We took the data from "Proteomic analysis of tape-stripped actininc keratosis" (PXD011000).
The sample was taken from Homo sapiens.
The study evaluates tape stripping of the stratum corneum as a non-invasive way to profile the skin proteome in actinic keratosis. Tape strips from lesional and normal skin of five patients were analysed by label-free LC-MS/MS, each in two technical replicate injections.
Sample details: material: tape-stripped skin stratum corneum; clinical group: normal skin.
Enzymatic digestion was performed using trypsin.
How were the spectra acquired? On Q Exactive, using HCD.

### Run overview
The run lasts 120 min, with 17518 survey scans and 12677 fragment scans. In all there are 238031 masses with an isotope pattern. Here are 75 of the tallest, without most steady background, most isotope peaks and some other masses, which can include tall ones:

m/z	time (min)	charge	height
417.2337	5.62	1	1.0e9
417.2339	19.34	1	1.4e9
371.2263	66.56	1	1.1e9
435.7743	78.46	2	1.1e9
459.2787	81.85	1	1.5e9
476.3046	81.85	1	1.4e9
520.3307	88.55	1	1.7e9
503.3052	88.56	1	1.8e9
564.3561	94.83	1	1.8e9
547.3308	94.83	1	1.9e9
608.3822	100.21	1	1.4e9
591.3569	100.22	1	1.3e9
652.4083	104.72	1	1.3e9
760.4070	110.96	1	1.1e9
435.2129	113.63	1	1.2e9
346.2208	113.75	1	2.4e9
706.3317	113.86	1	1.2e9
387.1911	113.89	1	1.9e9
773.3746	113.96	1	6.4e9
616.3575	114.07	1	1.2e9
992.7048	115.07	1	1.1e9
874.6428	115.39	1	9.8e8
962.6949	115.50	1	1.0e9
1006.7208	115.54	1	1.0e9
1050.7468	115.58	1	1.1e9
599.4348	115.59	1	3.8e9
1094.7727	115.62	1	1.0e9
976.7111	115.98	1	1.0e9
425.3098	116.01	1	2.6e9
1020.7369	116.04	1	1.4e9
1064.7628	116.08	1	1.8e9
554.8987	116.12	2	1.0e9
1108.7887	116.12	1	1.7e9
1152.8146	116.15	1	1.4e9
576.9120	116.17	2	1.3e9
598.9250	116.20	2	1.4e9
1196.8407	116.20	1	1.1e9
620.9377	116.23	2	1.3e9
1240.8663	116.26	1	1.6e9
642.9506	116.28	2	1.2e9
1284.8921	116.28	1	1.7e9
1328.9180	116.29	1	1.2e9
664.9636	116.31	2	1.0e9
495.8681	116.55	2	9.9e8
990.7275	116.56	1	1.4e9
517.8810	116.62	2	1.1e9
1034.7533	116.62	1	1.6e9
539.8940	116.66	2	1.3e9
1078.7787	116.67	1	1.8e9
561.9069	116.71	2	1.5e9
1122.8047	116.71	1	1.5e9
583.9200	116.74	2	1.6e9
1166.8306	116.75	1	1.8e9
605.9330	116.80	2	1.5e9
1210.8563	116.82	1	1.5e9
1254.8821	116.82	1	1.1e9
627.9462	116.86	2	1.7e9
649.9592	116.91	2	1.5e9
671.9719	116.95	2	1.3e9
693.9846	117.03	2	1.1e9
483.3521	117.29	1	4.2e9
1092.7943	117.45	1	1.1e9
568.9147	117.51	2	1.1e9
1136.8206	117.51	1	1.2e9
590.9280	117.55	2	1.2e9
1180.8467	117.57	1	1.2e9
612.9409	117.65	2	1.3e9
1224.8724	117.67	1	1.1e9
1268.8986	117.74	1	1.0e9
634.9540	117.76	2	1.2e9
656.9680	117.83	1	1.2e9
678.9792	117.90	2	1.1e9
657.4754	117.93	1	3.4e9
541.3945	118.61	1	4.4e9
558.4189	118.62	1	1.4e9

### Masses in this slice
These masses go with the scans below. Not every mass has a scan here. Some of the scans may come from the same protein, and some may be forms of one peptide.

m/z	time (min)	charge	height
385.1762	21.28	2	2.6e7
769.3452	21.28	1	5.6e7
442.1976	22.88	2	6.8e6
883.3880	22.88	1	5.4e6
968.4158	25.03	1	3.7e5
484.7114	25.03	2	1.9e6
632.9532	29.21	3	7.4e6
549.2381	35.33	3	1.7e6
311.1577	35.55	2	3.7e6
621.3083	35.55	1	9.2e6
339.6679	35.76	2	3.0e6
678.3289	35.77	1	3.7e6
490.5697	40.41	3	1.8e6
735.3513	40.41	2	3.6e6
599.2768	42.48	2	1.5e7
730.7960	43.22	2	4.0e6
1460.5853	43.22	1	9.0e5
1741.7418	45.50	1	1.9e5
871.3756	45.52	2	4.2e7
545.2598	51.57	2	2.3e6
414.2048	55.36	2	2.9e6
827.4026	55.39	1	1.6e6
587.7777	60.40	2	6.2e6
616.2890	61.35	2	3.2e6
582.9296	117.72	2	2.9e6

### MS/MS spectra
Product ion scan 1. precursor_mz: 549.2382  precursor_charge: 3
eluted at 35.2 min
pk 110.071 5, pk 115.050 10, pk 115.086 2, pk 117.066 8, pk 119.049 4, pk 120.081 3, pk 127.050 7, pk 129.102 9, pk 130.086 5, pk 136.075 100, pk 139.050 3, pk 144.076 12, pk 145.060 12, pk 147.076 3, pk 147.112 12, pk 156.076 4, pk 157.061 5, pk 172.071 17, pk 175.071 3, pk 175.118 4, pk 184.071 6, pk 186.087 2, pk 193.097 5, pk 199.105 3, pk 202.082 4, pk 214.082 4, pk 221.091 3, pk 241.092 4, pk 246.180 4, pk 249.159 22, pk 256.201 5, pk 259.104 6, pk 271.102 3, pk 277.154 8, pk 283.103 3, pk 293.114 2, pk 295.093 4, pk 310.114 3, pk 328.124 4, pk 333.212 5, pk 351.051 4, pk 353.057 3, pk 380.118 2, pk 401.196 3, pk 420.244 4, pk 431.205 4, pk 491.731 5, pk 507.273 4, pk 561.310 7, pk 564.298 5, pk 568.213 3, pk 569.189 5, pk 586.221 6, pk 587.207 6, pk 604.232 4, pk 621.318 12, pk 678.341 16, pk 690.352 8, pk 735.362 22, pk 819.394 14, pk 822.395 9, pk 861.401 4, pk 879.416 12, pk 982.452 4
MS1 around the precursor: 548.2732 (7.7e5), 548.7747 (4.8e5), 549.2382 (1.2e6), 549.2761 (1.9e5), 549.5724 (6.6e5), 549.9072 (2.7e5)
Top hit: (cam)-GGSSSGGGYGSGGGGSSSVK (0.80)
Fragment ions: 115.050 b1 | 117.066 GS-CO internal | 127.050 GS-H2O internal | 129.102 y1-H2O | 130.086 y1-NH3 | 136.075 Imm-Y | 144.076 a2 | 145.060 GS internal | 147.076 SS-CO internal | 147.112 y1 | 157.061 SS-H2O internal | 172.071 b2 | 175.071 SS internal | 184.071 SGG-H2O internal | 193.097 GY-CO internal | 202.082 SGG internal | 221.091 GY internal | 241.092 b3-H2O | 246.180 y2 | 259.104 b3 | 328.124 b4-H2O | 333.212 y3 | 420.244 y4 | 431.205 y11-H2O++ | 507.273 y5 | 564.298 y6 | 586.221 b8-H2O | 604.232 b8 | 621.318 y7 | 678.341 y8 | 735.362 y9 | 822.395 y10 | 861.401 y11-H2O | 879.416 y11

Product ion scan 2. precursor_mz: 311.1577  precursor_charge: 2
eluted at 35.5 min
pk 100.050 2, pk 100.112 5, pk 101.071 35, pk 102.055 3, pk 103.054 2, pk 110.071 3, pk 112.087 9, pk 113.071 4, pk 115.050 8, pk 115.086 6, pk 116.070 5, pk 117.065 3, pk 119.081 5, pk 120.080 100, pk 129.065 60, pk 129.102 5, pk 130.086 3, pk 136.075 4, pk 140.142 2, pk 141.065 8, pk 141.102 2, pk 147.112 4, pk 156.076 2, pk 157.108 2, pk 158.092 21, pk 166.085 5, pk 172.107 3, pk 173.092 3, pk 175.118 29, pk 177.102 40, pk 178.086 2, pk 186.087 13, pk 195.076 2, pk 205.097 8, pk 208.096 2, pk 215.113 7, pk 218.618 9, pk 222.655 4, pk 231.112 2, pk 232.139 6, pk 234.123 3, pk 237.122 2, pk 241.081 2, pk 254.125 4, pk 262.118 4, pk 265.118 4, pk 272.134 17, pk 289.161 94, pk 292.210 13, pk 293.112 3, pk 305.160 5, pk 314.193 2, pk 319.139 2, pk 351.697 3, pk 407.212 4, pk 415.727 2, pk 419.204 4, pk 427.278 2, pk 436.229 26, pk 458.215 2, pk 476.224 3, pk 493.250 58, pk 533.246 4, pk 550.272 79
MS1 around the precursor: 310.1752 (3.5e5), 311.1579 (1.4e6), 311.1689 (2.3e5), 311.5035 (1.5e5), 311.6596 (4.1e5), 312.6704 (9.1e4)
Top hit: AGGFGGR (0.99)
Fragment ions: 101.071 a2 | 112.087 Imm-R-NH3 | 115.050 GG internal | 120.080 Imm-F | 129.065 b2 | 157.108 y1-H2O | 158.092 a3 | 175.118 y1 | 177.102 GF-CO internal | 186.087 b3 | 205.097 GF internal | 215.113 y2-NH3 | 218.618 y4++ | 232.139 y2 | 262.118 GGF internal | 272.134 y3-NH3 | 289.161 y3 | 319.139 GGFG internal | 419.204 y4-NH3 | 436.229 y4 | 476.224 y5-NH3 | 493.250 y5 | 533.246 y6-NH3 | 550.272 y6

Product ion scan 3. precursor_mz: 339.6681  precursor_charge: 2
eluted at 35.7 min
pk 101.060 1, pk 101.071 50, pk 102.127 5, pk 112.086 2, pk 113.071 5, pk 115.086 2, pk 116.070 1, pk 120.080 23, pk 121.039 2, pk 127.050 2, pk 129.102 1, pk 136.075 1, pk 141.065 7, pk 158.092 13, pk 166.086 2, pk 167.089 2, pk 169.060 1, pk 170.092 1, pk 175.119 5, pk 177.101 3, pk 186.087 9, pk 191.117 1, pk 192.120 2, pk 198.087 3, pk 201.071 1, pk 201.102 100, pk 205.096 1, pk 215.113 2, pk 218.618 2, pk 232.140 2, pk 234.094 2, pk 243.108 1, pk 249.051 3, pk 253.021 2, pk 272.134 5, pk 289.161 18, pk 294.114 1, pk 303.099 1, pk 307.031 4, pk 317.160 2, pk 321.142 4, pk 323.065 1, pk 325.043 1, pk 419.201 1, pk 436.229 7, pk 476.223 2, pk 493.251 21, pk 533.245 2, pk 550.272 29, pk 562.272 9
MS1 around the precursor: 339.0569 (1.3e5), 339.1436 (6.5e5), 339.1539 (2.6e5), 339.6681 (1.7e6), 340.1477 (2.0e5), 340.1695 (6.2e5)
Against scan 2, this peptide measures about 57.02 Da heavier. Shared peaks include that scan's y1, y2, y3, y4, y4++, y5 and y6. Shifted by that mass: scan 2's b2 to 186.087, b3 to 243.108.
Top hit: (cam)-AGGFGGR (0.90)
Fragment ions: 101.071 a1 | 112.086 Imm-R-NH3 | 120.080 Imm-F | 158.092 a2 | 175.119 y1 | 177.101 GF-CO internal | 186.087 b2 | 205.096 GF internal | 215.113 a3 | 218.618 y4++ | 232.140 y2 | 243.108 b3 | 272.134 y3-NH3 | 289.161 y3 | 419.201 y4-NH3 | 436.229 y4 | 476.223 y5-NH3 | 493.251 y5 | 533.245 y6-NH3 | 550.272 y6

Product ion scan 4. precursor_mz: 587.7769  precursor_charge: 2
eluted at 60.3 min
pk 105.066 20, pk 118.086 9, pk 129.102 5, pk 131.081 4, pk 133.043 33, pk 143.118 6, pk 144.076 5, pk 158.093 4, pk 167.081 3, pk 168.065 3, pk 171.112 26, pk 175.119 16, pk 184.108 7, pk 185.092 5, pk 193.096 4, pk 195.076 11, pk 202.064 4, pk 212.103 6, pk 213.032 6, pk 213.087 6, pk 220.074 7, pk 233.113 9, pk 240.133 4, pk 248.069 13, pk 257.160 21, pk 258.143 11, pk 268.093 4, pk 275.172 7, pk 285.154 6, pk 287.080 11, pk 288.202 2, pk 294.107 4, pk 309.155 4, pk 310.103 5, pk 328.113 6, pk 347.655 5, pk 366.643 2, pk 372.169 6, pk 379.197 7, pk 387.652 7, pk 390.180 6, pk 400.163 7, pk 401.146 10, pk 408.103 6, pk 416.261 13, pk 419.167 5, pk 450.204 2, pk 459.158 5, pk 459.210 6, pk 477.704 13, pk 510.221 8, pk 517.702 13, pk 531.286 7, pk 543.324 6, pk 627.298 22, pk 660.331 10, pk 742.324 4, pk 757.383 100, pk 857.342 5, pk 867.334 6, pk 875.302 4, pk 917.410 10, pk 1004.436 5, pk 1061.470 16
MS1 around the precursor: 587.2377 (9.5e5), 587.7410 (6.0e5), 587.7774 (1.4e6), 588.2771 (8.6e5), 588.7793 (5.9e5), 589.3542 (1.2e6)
Top hit: LGSC(cam)PEDQLR (0.99)
Fragment ions: 133.043 Imm-C(cam) | 143.118 a2 | 158.093 y1-NH3 | 171.112 b2 | 175.119 y1 | 220.074 SC(cam)-CO internal | 240.133 b3-H2O | 248.069 SC(cam) internal | 258.143 b3 | 288.202 y2 | 379.197 y6++ | 400.163 b4-H2O | 416.261 y3 | 450.204 y7-H2O++ | 459.210 y7++ | 531.286 y4 | 660.331 y5 | 757.383 y6 | 917.410 y7 | 1004.436 y8 | 1061.470 y9

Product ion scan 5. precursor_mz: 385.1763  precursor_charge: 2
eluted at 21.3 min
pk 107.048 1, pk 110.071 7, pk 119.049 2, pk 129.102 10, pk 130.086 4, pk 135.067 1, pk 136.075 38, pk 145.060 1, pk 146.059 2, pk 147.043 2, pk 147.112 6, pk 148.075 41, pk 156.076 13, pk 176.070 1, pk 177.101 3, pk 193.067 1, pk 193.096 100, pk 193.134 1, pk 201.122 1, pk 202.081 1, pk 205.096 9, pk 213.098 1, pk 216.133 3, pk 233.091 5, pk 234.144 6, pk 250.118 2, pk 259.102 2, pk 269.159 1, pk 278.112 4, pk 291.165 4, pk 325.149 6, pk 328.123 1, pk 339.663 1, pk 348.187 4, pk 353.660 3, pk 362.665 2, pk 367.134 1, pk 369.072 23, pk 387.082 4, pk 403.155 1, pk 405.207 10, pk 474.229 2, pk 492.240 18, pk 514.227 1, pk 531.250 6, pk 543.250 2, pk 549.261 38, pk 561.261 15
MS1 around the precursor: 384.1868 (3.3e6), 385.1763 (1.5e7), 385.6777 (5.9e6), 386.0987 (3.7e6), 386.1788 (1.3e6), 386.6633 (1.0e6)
Top hit: (cam)-YGSGGGSK (0.85)
Fragment ions: 129.102 y1-H2O | 130.086 y1-NH3 | 136.075 Imm-Y | 145.060 GS internal | 147.112 y1 | 193.096 a1 | 202.081 GSG internal | 216.133 y2-H2O | 234.144 y2 | 250.118 a2 | 259.102 GSGG internal | 278.112 b2 | 291.165 y3 | 348.187 y4 | 405.207 y5 | 474.229 y6-H2O | 492.240 y6 | 531.250 y7-H2O | 549.261 y7

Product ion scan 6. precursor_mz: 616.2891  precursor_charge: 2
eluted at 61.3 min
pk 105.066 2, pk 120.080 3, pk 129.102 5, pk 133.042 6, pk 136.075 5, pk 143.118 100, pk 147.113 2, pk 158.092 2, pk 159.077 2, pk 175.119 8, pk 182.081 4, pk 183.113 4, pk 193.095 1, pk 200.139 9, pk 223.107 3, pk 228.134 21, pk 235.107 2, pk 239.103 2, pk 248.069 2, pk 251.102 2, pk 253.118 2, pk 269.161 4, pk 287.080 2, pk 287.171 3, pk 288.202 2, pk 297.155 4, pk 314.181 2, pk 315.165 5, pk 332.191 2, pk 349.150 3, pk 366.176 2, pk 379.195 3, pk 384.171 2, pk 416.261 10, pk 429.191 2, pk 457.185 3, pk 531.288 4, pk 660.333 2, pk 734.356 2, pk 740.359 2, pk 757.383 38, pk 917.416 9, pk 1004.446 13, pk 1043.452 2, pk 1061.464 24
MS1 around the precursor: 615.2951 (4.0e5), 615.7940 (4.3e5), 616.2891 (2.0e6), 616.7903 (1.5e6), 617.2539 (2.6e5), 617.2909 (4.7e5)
Compared with scan 4, the neutral mass is about 57.02 Da heavier. Recurring here: scan 4's y3, y4, y5, y6, y6++, y7, y8 and y9. Moved by the same mass: that scan's b2 to 228.134, b3 to 315.165.
Top hit: (cam)-LGSC(cam)PEDQLR (0.85)
Fragment ions: 133.042 Imm-C(cam) | 143.118 a1 | 158.092 y1-NH3 | 175.119 y1 | 200.139 a2 | 228.134 b2 | 248.069 SC(cam) internal | 287.171 a3 | 288.202 y2 | 297.155 b3-H2O | 315.165 b3 | 379.195 y6++ | 416.261 y3 | 457.185 b4-H2O | 531.288 y4 | 660.333 y5 | 740.359 y6-NH3 | 757.383 y6 | 917.416 y7 | 1004.446 y8 | 1043.452 y9-H2O | 1061.464 y9

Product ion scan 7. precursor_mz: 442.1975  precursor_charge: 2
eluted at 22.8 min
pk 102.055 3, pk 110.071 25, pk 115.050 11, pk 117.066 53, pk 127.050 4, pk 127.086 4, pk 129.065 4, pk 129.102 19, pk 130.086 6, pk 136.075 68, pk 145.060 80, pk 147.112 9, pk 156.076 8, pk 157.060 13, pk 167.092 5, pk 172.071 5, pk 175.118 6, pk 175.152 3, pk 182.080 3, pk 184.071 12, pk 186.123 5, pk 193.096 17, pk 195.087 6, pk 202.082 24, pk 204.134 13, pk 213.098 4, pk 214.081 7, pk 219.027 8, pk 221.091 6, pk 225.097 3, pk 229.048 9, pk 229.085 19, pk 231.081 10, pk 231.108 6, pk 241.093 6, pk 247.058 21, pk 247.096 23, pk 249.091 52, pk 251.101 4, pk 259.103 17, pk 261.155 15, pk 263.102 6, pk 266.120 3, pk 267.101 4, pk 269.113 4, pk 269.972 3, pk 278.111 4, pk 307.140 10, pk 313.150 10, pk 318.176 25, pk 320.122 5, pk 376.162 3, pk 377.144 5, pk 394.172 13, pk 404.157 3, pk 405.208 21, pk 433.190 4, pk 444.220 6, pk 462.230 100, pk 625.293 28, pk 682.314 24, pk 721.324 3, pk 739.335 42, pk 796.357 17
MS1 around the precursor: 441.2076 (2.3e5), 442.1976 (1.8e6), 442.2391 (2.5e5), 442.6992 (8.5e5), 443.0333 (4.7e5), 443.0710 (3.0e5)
Top hit: SGGGYGSGGGK (0.99)
Fragment ions: 115.050 GG internal | 117.066 a2 | 127.050 b2-H2O | 129.102 y1-H2O | 130.086 y1-NH3 | 136.075 Imm-Y | 145.060 b2 | 147.112 y1 | 172.071 GGG internal | 184.071 b3-H2O | 186.123 y2-H2O | 193.096 GY-CO internal | 202.082 b3 | 204.134 y2 | 221.091 GY internal | 231.108 a4 | 241.093 b4-H2O | 259.103 b4 | 261.155 y3 | 278.111 GGY internal | 313.150 y7++ | 318.176 y4 | 404.157 b5-H2O | 405.208 y5 | 433.190 p-H2O++ | 444.220 y6-H2O | 462.230 y6 | 625.293 y7 | 682.314 y8 | 721.324 y9-H2O | 739.335 y9 | 796.357 y10

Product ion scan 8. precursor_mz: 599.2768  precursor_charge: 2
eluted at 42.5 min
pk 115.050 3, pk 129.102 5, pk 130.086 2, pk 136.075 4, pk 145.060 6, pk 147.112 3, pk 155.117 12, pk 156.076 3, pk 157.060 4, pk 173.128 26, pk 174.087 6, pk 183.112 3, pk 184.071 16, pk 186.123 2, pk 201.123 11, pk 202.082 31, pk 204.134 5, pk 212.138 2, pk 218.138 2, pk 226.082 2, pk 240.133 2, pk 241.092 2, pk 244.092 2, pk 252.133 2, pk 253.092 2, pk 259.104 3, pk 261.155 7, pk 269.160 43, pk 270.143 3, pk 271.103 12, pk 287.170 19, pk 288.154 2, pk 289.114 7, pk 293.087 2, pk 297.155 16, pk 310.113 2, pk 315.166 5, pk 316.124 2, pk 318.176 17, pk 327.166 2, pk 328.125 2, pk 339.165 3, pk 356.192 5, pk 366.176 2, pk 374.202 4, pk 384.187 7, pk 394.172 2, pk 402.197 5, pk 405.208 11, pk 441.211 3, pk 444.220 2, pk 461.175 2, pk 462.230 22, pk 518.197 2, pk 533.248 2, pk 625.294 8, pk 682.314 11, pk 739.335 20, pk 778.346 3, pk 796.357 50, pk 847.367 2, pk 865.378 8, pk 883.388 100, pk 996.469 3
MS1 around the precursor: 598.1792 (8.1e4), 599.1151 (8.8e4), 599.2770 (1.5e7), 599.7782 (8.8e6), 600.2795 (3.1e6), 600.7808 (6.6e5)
Relative to scan 7, the neutral mass is about 314.16 Da heavier. Recurring here: scan 7's y3, y4, y5, y6, y7, y8, y9 and y10.
Top hit: GGSISGGGYGSGGGK (0.99)
Fragment ions: 115.050 b2 | 129.102 y1-H2O | 130.086 y1-NH3 | 136.075 Imm-Y | 145.060 GS internal | 147.112 y1 | 173.128 SI-CO internal | 174.087 a3 | 183.112 SI-H2O internal | 184.071 b3-H2O | 186.123 y2-H2O | 201.123 SI internal | 202.082 b3 | 204.134 y2 | 259.104 SGGG internal | 261.155 y3 | 270.143 SIS-H2O internal | 287.170 a4 | 288.154 SIS internal | 297.155 b4-H2O | 315.166 b4 | 318.176 y4 | 374.202 a5 | 384.187 b5-H2O | 402.197 b5 | 405.208 y5 | 441.211 b6-H2O | 444.220 y6-H2O | 462.230 y6 | 533.248 y13-H2O++ | 625.294 y7 | 682.314 y8 | 739.335 y9 | 778.346 y10-H2O | 796.357 y10 | 865.378 y11-H2O | 883.388 y11 | 996.469 y12

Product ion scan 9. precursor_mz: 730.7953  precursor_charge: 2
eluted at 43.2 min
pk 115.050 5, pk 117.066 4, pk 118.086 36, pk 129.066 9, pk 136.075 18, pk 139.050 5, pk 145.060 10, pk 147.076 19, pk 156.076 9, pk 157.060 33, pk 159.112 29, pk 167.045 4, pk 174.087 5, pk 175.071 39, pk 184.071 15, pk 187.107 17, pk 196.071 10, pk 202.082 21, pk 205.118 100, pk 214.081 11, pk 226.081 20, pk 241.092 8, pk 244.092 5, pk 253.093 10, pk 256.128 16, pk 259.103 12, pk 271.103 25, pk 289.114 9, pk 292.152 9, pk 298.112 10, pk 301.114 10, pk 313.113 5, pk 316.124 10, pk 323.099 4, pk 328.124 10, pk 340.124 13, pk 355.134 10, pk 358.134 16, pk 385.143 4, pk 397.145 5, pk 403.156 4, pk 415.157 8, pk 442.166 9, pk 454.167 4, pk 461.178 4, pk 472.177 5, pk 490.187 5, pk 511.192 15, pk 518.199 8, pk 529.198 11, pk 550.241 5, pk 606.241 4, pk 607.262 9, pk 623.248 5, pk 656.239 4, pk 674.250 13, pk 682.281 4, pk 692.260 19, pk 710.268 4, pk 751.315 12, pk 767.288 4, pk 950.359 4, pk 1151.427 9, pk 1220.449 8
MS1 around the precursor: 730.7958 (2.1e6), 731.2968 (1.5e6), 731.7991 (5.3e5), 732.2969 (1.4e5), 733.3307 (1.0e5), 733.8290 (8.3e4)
Top hit: GGSSSGGGYGSGGGGSSSV (0.99)
Fragment ions: 115.050 b2 | 117.066 GS-CO internal | 118.086 y1 | 136.075 Imm-Y | 145.060 GS internal | 147.076 SS-CO internal | 157.060 SS-H2O internal | 174.087 a3 | 175.071 SS internal | 184.071 b3-H2O | 187.107 y2-H2O | 202.082 b3 | 205.118 y2 | 259.103 SGGG internal | 271.103 b4-H2O | 289.114 b4 | 292.152 y3 | 358.134 b5-H2O | 415.157 b6-H2O | 472.177 b7-H2O | 490.187 b7 | 529.198 b8-H2O | 550.241 y7 | 607.262 y8 | 682.281 a9 | 692.260 b9-H2O | 710.268 b9 | 751.315 y10 | 767.288 b10 | 950.359 b13-H2O | 1151.427 b16-H2O

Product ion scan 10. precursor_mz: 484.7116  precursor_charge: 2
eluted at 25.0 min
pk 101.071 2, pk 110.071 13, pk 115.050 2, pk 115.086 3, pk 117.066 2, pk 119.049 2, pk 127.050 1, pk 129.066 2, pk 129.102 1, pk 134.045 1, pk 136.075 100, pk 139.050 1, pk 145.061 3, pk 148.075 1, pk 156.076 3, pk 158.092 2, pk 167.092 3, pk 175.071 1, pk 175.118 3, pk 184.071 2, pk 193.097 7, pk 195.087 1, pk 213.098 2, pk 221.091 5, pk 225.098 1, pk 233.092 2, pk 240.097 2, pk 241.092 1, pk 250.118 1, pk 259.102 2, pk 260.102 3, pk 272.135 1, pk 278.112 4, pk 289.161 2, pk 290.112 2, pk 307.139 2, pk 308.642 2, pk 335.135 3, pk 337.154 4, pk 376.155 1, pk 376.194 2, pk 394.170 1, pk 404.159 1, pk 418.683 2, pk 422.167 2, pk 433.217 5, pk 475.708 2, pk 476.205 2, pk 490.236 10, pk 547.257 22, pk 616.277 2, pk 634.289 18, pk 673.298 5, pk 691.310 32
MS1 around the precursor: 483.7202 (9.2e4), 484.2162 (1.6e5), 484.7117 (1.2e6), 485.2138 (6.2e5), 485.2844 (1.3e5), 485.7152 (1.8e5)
Top hit: GGYGSGGGSGGR (0.99)
Fragment ions: 115.050 b2 | 117.066 GS-CO internal | 127.050 GS-H2O internal | 136.075 Imm-Y | 145.061 GS internal | 158.092 y1-NH3 | 175.118 y1 | 193.097 GY-CO internal | 221.091 GY internal | 250.118 a3 | 259.102 GSGG internal | 260.102 b3-H2O | 272.135 y3-NH3 | 278.112 b3 | 289.161 y3 | 307.139 a4 | 308.642 y8-H2O++ | 335.135 b4 | 337.154 y9-H2O++ | 376.194 y4 | 394.170 a5 | 404.159 b5-H2O | 418.683 y10-H2O++ | 422.167 b5 | 433.217 y5 | 475.708 p-H2O++ | 490.236 y6 | 547.257 y7 | 616.277 y8-H2O | 634.289 y8 | 673.298 y9-H2O | 691.310 y9

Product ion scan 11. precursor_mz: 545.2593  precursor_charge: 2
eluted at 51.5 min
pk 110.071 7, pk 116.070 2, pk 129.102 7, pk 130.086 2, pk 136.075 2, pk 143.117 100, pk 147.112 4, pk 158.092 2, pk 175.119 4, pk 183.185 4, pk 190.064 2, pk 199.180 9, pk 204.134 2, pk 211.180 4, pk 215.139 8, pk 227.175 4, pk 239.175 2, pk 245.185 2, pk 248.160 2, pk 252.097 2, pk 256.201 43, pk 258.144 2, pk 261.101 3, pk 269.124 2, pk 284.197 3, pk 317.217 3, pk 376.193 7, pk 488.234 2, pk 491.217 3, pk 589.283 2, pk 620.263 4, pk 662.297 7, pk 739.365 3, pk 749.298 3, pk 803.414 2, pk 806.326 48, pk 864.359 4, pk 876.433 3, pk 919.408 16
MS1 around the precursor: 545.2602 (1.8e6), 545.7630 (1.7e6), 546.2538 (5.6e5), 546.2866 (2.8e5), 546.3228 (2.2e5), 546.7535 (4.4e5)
Top hit: (cam)-ILGEEDNSR (0.90)
Fragment ions: 143.117 a1 | 158.092 y1-NH3 | 175.119 y1 | 256.201 a2 | 284.197 b2 | 376.193 y3 | 491.217 y4 | 620.263 y5 | 749.298 y6 | 806.326 y7 | 919.408 y8

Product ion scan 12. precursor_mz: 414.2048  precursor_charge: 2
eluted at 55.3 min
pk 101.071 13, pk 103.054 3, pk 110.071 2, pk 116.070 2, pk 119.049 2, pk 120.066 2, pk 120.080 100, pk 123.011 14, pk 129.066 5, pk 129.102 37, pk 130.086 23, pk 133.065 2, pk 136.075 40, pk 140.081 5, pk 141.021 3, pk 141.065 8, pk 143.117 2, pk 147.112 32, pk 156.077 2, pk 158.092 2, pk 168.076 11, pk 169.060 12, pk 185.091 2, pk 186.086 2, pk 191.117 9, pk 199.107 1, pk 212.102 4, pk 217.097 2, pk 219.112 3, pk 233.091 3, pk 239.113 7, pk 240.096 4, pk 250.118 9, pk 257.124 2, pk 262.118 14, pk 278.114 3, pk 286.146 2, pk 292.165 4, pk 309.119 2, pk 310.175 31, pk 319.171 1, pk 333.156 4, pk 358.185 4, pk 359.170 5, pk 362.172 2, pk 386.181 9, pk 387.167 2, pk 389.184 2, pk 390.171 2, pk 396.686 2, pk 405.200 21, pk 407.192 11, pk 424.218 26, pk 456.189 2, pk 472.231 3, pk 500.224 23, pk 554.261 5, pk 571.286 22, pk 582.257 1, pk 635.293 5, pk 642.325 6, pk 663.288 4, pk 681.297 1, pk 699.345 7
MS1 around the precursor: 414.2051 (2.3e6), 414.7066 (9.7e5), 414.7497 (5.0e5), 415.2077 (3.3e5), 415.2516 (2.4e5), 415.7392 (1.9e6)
Top hit: QGAFNYK (0.99)
Fragment ions: 101.071 a1 | 120.080 Imm-F | 129.066 GA internal | 129.102 y1-H2O | 130.086 y1-NH3 | 136.075 Imm-Y | 147.112 y1 | 158.092 a2 | 168.076 b2-H2O | 169.060 b2-NH3 | 186.086 b2 | 191.117 AF-CO internal | 219.112 AF internal | 239.113 b3-H2O | 240.096 b3-NH3 | 250.118 NY-CO internal | 257.124 b3 | 262.118 FN internal | 278.114 NY internal | 286.146 y4++ | 292.165 y2-H2O | 310.175 y2 | 333.156 AFN internal | 386.181 b4-H2O | 387.167 b4-NH3 | 405.200 p-H2O++ | 407.192 y3-NH3 | 424.218 y3 | 500.224 b5-H2O | 554.261 y4-NH3 | 571.286 y4 | 642.325 y5 | 663.288 b6-H2O | 681.297 b6 | 699.345 y6

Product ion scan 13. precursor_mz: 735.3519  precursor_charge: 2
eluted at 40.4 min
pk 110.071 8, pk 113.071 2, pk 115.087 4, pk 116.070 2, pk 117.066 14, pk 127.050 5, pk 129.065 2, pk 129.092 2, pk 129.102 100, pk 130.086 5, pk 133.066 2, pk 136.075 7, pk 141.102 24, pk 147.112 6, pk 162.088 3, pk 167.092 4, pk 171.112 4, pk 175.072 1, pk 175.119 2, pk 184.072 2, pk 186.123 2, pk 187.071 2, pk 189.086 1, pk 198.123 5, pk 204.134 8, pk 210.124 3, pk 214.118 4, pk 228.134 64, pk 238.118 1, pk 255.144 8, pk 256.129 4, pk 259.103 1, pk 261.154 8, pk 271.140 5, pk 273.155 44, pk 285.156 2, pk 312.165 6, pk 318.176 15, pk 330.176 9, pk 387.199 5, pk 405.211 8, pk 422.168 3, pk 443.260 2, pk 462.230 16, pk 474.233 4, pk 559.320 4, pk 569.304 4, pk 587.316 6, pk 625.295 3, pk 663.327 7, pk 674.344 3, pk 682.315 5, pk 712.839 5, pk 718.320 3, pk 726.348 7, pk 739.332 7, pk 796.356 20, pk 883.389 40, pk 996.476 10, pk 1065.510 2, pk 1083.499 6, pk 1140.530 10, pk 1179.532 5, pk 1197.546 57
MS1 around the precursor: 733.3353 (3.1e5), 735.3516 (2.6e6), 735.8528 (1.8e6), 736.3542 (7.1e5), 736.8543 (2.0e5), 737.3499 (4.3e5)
Compared with scan 8, this peptide measures about 272.15 Da heavier. Shared peaks include scan 8's y5, y6, y7, y8, y9, y10, y11 and y12. Moved by the same mass: scan 8's b2 to 387.199 (b5 here), b3 to 474.233 (b6 here), b4 to 587.316 (b7 here), b5 to 674.344 (b8 here).
Top hit: GSKGGSISGGGYGSGGGK (0.99)
Fragment ions: 117.066 a2 | 127.050 b2-H2O | 129.102 y1-H2O | 130.086 y1-NH3 | 136.075 Imm-Y | 147.112 y1 | 186.123 y2-H2O | 204.134 y2 | 255.144 b3-H2O | 256.129 b3-NH3 | 259.103 SGGG internal | 261.154 y3 | 273.155 b3 | 312.165 b4-H2O | 318.176 y4 | 330.176 b4 | 387.199 b5 | 405.211 y5 | 462.230 y6 | 474.233 b6 | 559.320 a7 | 569.304 b7-H2O | 587.316 b7 | 625.295 y7 | 663.327 y16++ | 674.344 b8 | 682.315 y8 | 726.348 p-H2O++ | 739.332 y9 | 796.356 y10 | 883.389 y11 | 996.476 y12 | 1065.510 b13 | 1083.499 y13 | 1140.530 y14 | 1179.532 y15-H2O | 1197.546 y15

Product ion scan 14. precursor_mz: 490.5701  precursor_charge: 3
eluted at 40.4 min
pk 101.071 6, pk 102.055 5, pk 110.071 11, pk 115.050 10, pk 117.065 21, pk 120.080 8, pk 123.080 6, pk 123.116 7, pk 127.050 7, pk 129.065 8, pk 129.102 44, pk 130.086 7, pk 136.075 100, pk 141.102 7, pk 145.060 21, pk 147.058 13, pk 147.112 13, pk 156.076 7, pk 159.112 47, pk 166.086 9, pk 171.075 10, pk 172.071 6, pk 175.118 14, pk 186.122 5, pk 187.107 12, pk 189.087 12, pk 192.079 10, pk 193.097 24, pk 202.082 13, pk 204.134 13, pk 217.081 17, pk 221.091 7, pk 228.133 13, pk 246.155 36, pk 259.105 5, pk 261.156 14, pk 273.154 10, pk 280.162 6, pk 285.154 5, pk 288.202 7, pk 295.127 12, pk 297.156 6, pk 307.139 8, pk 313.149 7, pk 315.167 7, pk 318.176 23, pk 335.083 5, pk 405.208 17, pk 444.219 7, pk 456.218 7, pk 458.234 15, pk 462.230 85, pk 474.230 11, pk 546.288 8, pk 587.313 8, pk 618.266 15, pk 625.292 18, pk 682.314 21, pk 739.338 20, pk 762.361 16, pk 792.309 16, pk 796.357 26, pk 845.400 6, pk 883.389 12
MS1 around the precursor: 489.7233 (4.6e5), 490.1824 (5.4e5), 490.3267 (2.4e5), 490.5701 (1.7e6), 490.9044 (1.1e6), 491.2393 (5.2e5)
The same neutral mass as scan 13, in a different charge state and at about the same time. Recurring here: that scan's y4, y5, y6, y7, y8, y9, y10 and y11.
Top hit: GSKGGSISGGGYGSGGGK (0.99)
Fragment ions: 115.050 GG internal | 117.065 a2 | 127.050 b2-H2O | 129.102 y1-H2O | 130.086 y1-NH3 | 136.075 Imm-Y | 145.060 b2 | 147.112 y1 | 172.071 GGG internal | 186.122 y2-H2O | 187.107 y2-NH3 | 193.097 GY-CO internal | 202.082 GGS internal | 204.134 y2 | 221.091 GY internal | 259.105 SGGG internal | 261.156 y3 | 273.154 b3 | 285.154 b7-H2O++ | 313.149 y7++ | 315.167 GGSI internal | 318.176 y4 | 405.208 y5 | 444.219 y6-H2O | 456.218 b6-H2O | 462.230 y6 | 474.230 b6 | 587.313 b7 | 625.292 y7 | 682.314 y8 | 739.338 y9 | 796.357 y10 | 883.389 y11

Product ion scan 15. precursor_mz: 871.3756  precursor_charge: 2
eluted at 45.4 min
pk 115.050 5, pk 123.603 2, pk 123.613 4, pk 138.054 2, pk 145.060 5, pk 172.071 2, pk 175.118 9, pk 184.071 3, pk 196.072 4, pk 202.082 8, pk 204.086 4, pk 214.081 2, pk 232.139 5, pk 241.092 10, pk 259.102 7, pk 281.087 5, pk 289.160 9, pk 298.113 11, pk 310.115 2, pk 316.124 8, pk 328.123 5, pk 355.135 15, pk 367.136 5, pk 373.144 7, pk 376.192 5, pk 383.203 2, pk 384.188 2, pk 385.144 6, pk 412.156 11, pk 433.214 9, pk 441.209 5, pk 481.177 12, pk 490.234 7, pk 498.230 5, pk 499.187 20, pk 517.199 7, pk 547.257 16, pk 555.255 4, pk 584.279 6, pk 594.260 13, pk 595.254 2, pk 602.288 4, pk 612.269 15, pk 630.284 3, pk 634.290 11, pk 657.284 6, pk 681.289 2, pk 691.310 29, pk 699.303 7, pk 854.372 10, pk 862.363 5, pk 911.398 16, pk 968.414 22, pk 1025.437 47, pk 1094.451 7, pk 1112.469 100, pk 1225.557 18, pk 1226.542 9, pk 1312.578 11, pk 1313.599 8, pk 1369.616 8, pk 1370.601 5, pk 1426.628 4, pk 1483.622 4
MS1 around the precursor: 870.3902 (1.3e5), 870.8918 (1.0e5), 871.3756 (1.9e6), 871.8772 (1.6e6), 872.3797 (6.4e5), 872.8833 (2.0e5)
Compared with scan 10, this peptide measures about 773.33 Da heavier. Recurring here: scan 10's y1, y3, y4, y5, y6, y7, y8 and y9.
Top hit: GGSGGGGSISGGGYGSGGGSGGR (0.99)
Fragment ions: 115.050 b2 | 145.060 GS internal | 172.071 GGG internal | 175.118 y1 | 184.071 b3-H2O | 202.082 b3 | 232.139 y2 | 241.092 b4-H2O | 259.102 b4 | 289.160 y3 | 298.113 b5-H2O | 316.124 b5 | 355.135 b6-H2O | 373.144 b6 | 376.192 y4 | 412.156 b7-H2O | 433.214 y5 | 490.234 y6 | 499.187 b8-H2O | 517.199 b8 | 547.257 y7 | 602.288 a9 | 612.269 b9-H2O | 630.284 b9 | 634.290 y8 | 691.310 y9 | 699.303 b10-H2O | 854.372 y10 | 862.363 p-H2O++ | 911.398 y11 | 968.414 y12 | 1025.437 y13 | 1094.451 y14-H2O | 1112.469 y14 | 1225.557 y15 | 1312.578 y16 | 1369.616 y17 | 1426.628 y18

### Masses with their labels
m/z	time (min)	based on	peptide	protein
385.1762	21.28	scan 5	(cam)-YGSGGGSK	KRT2 (or a close relative)
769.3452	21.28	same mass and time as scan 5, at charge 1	(cam)-YGSGGGSK	KRT2 (or a close relative)
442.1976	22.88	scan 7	SGGGYGSGGGK	KRT2 (or a close relative)
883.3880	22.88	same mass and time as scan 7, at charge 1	SGGGYGSGGGK	KRT2 (or a close relative)
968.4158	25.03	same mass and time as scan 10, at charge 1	GGYGSGGGSGGR	KRT2 (or a close relative)
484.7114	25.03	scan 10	GGYGSGGGSGGR	KRT2 (or a close relative)
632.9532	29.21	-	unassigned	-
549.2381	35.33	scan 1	(cam)-GGSSSGGGYGSGGGGSSSVK (uncertain)	KRT2 (or a close relative), if the peptide is right
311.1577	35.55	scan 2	AGGFGGR	KRT2 (or a close relative)
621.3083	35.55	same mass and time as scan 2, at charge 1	AGGFGGR	KRT2 (or a close relative)
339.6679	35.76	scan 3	(cam)-AGGFGGR	KRT2 (or a close relative)
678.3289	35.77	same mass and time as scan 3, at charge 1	(cam)-AGGFGGR	KRT2 (or a close relative)
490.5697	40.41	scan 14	GSKGGSISGGGYGSGGGK	KRT2 (or a close relative)
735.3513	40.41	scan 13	GSKGGSISGGGYGSGGGK	KRT2 (or a close relative)
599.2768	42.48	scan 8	GGSISGGGYGSGGGK	KRT2 (or a close relative)
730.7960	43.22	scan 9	GGSSSGGGYGSGGGGSSSV	KRT2 (or a close relative)
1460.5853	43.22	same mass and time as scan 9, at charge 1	GGSSSGGGYGSGGGGSSSV	KRT2 (or a close relative)
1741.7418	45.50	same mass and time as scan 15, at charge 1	GGSGGGGSISGGGYGSGGGSGGR	KRT2 (or a close relative)
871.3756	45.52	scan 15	GGSGGGGSISGGGYGSGGGSGGR	KRT2 (or a close relative)
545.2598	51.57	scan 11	(cam)-ILGEEDNSR	SERPINB8
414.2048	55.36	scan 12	QGAFNYK	PIP
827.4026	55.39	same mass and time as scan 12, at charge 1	QGAFNYK	PIP
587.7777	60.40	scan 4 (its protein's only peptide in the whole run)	LGSC(cam)PEDQLR	WFDC5 (rests on one peptide)
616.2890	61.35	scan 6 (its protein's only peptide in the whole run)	(cam)-LGSC(cam)PEDQLR	WFDC5 (rests on one peptide)
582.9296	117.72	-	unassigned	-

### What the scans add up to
- Scans 2, 3, 5, 7, 8, 9, 10, 13, 14 and 15: 8 peptides of Keratin, type II cytoskeletal 2 epidermal (KRT2, P35908). These scans cover residues 86-92, 550-595 and 604-622 of its 639 residues. 1 of the peptides could also come from a close relative. Scan 1 may belong here too.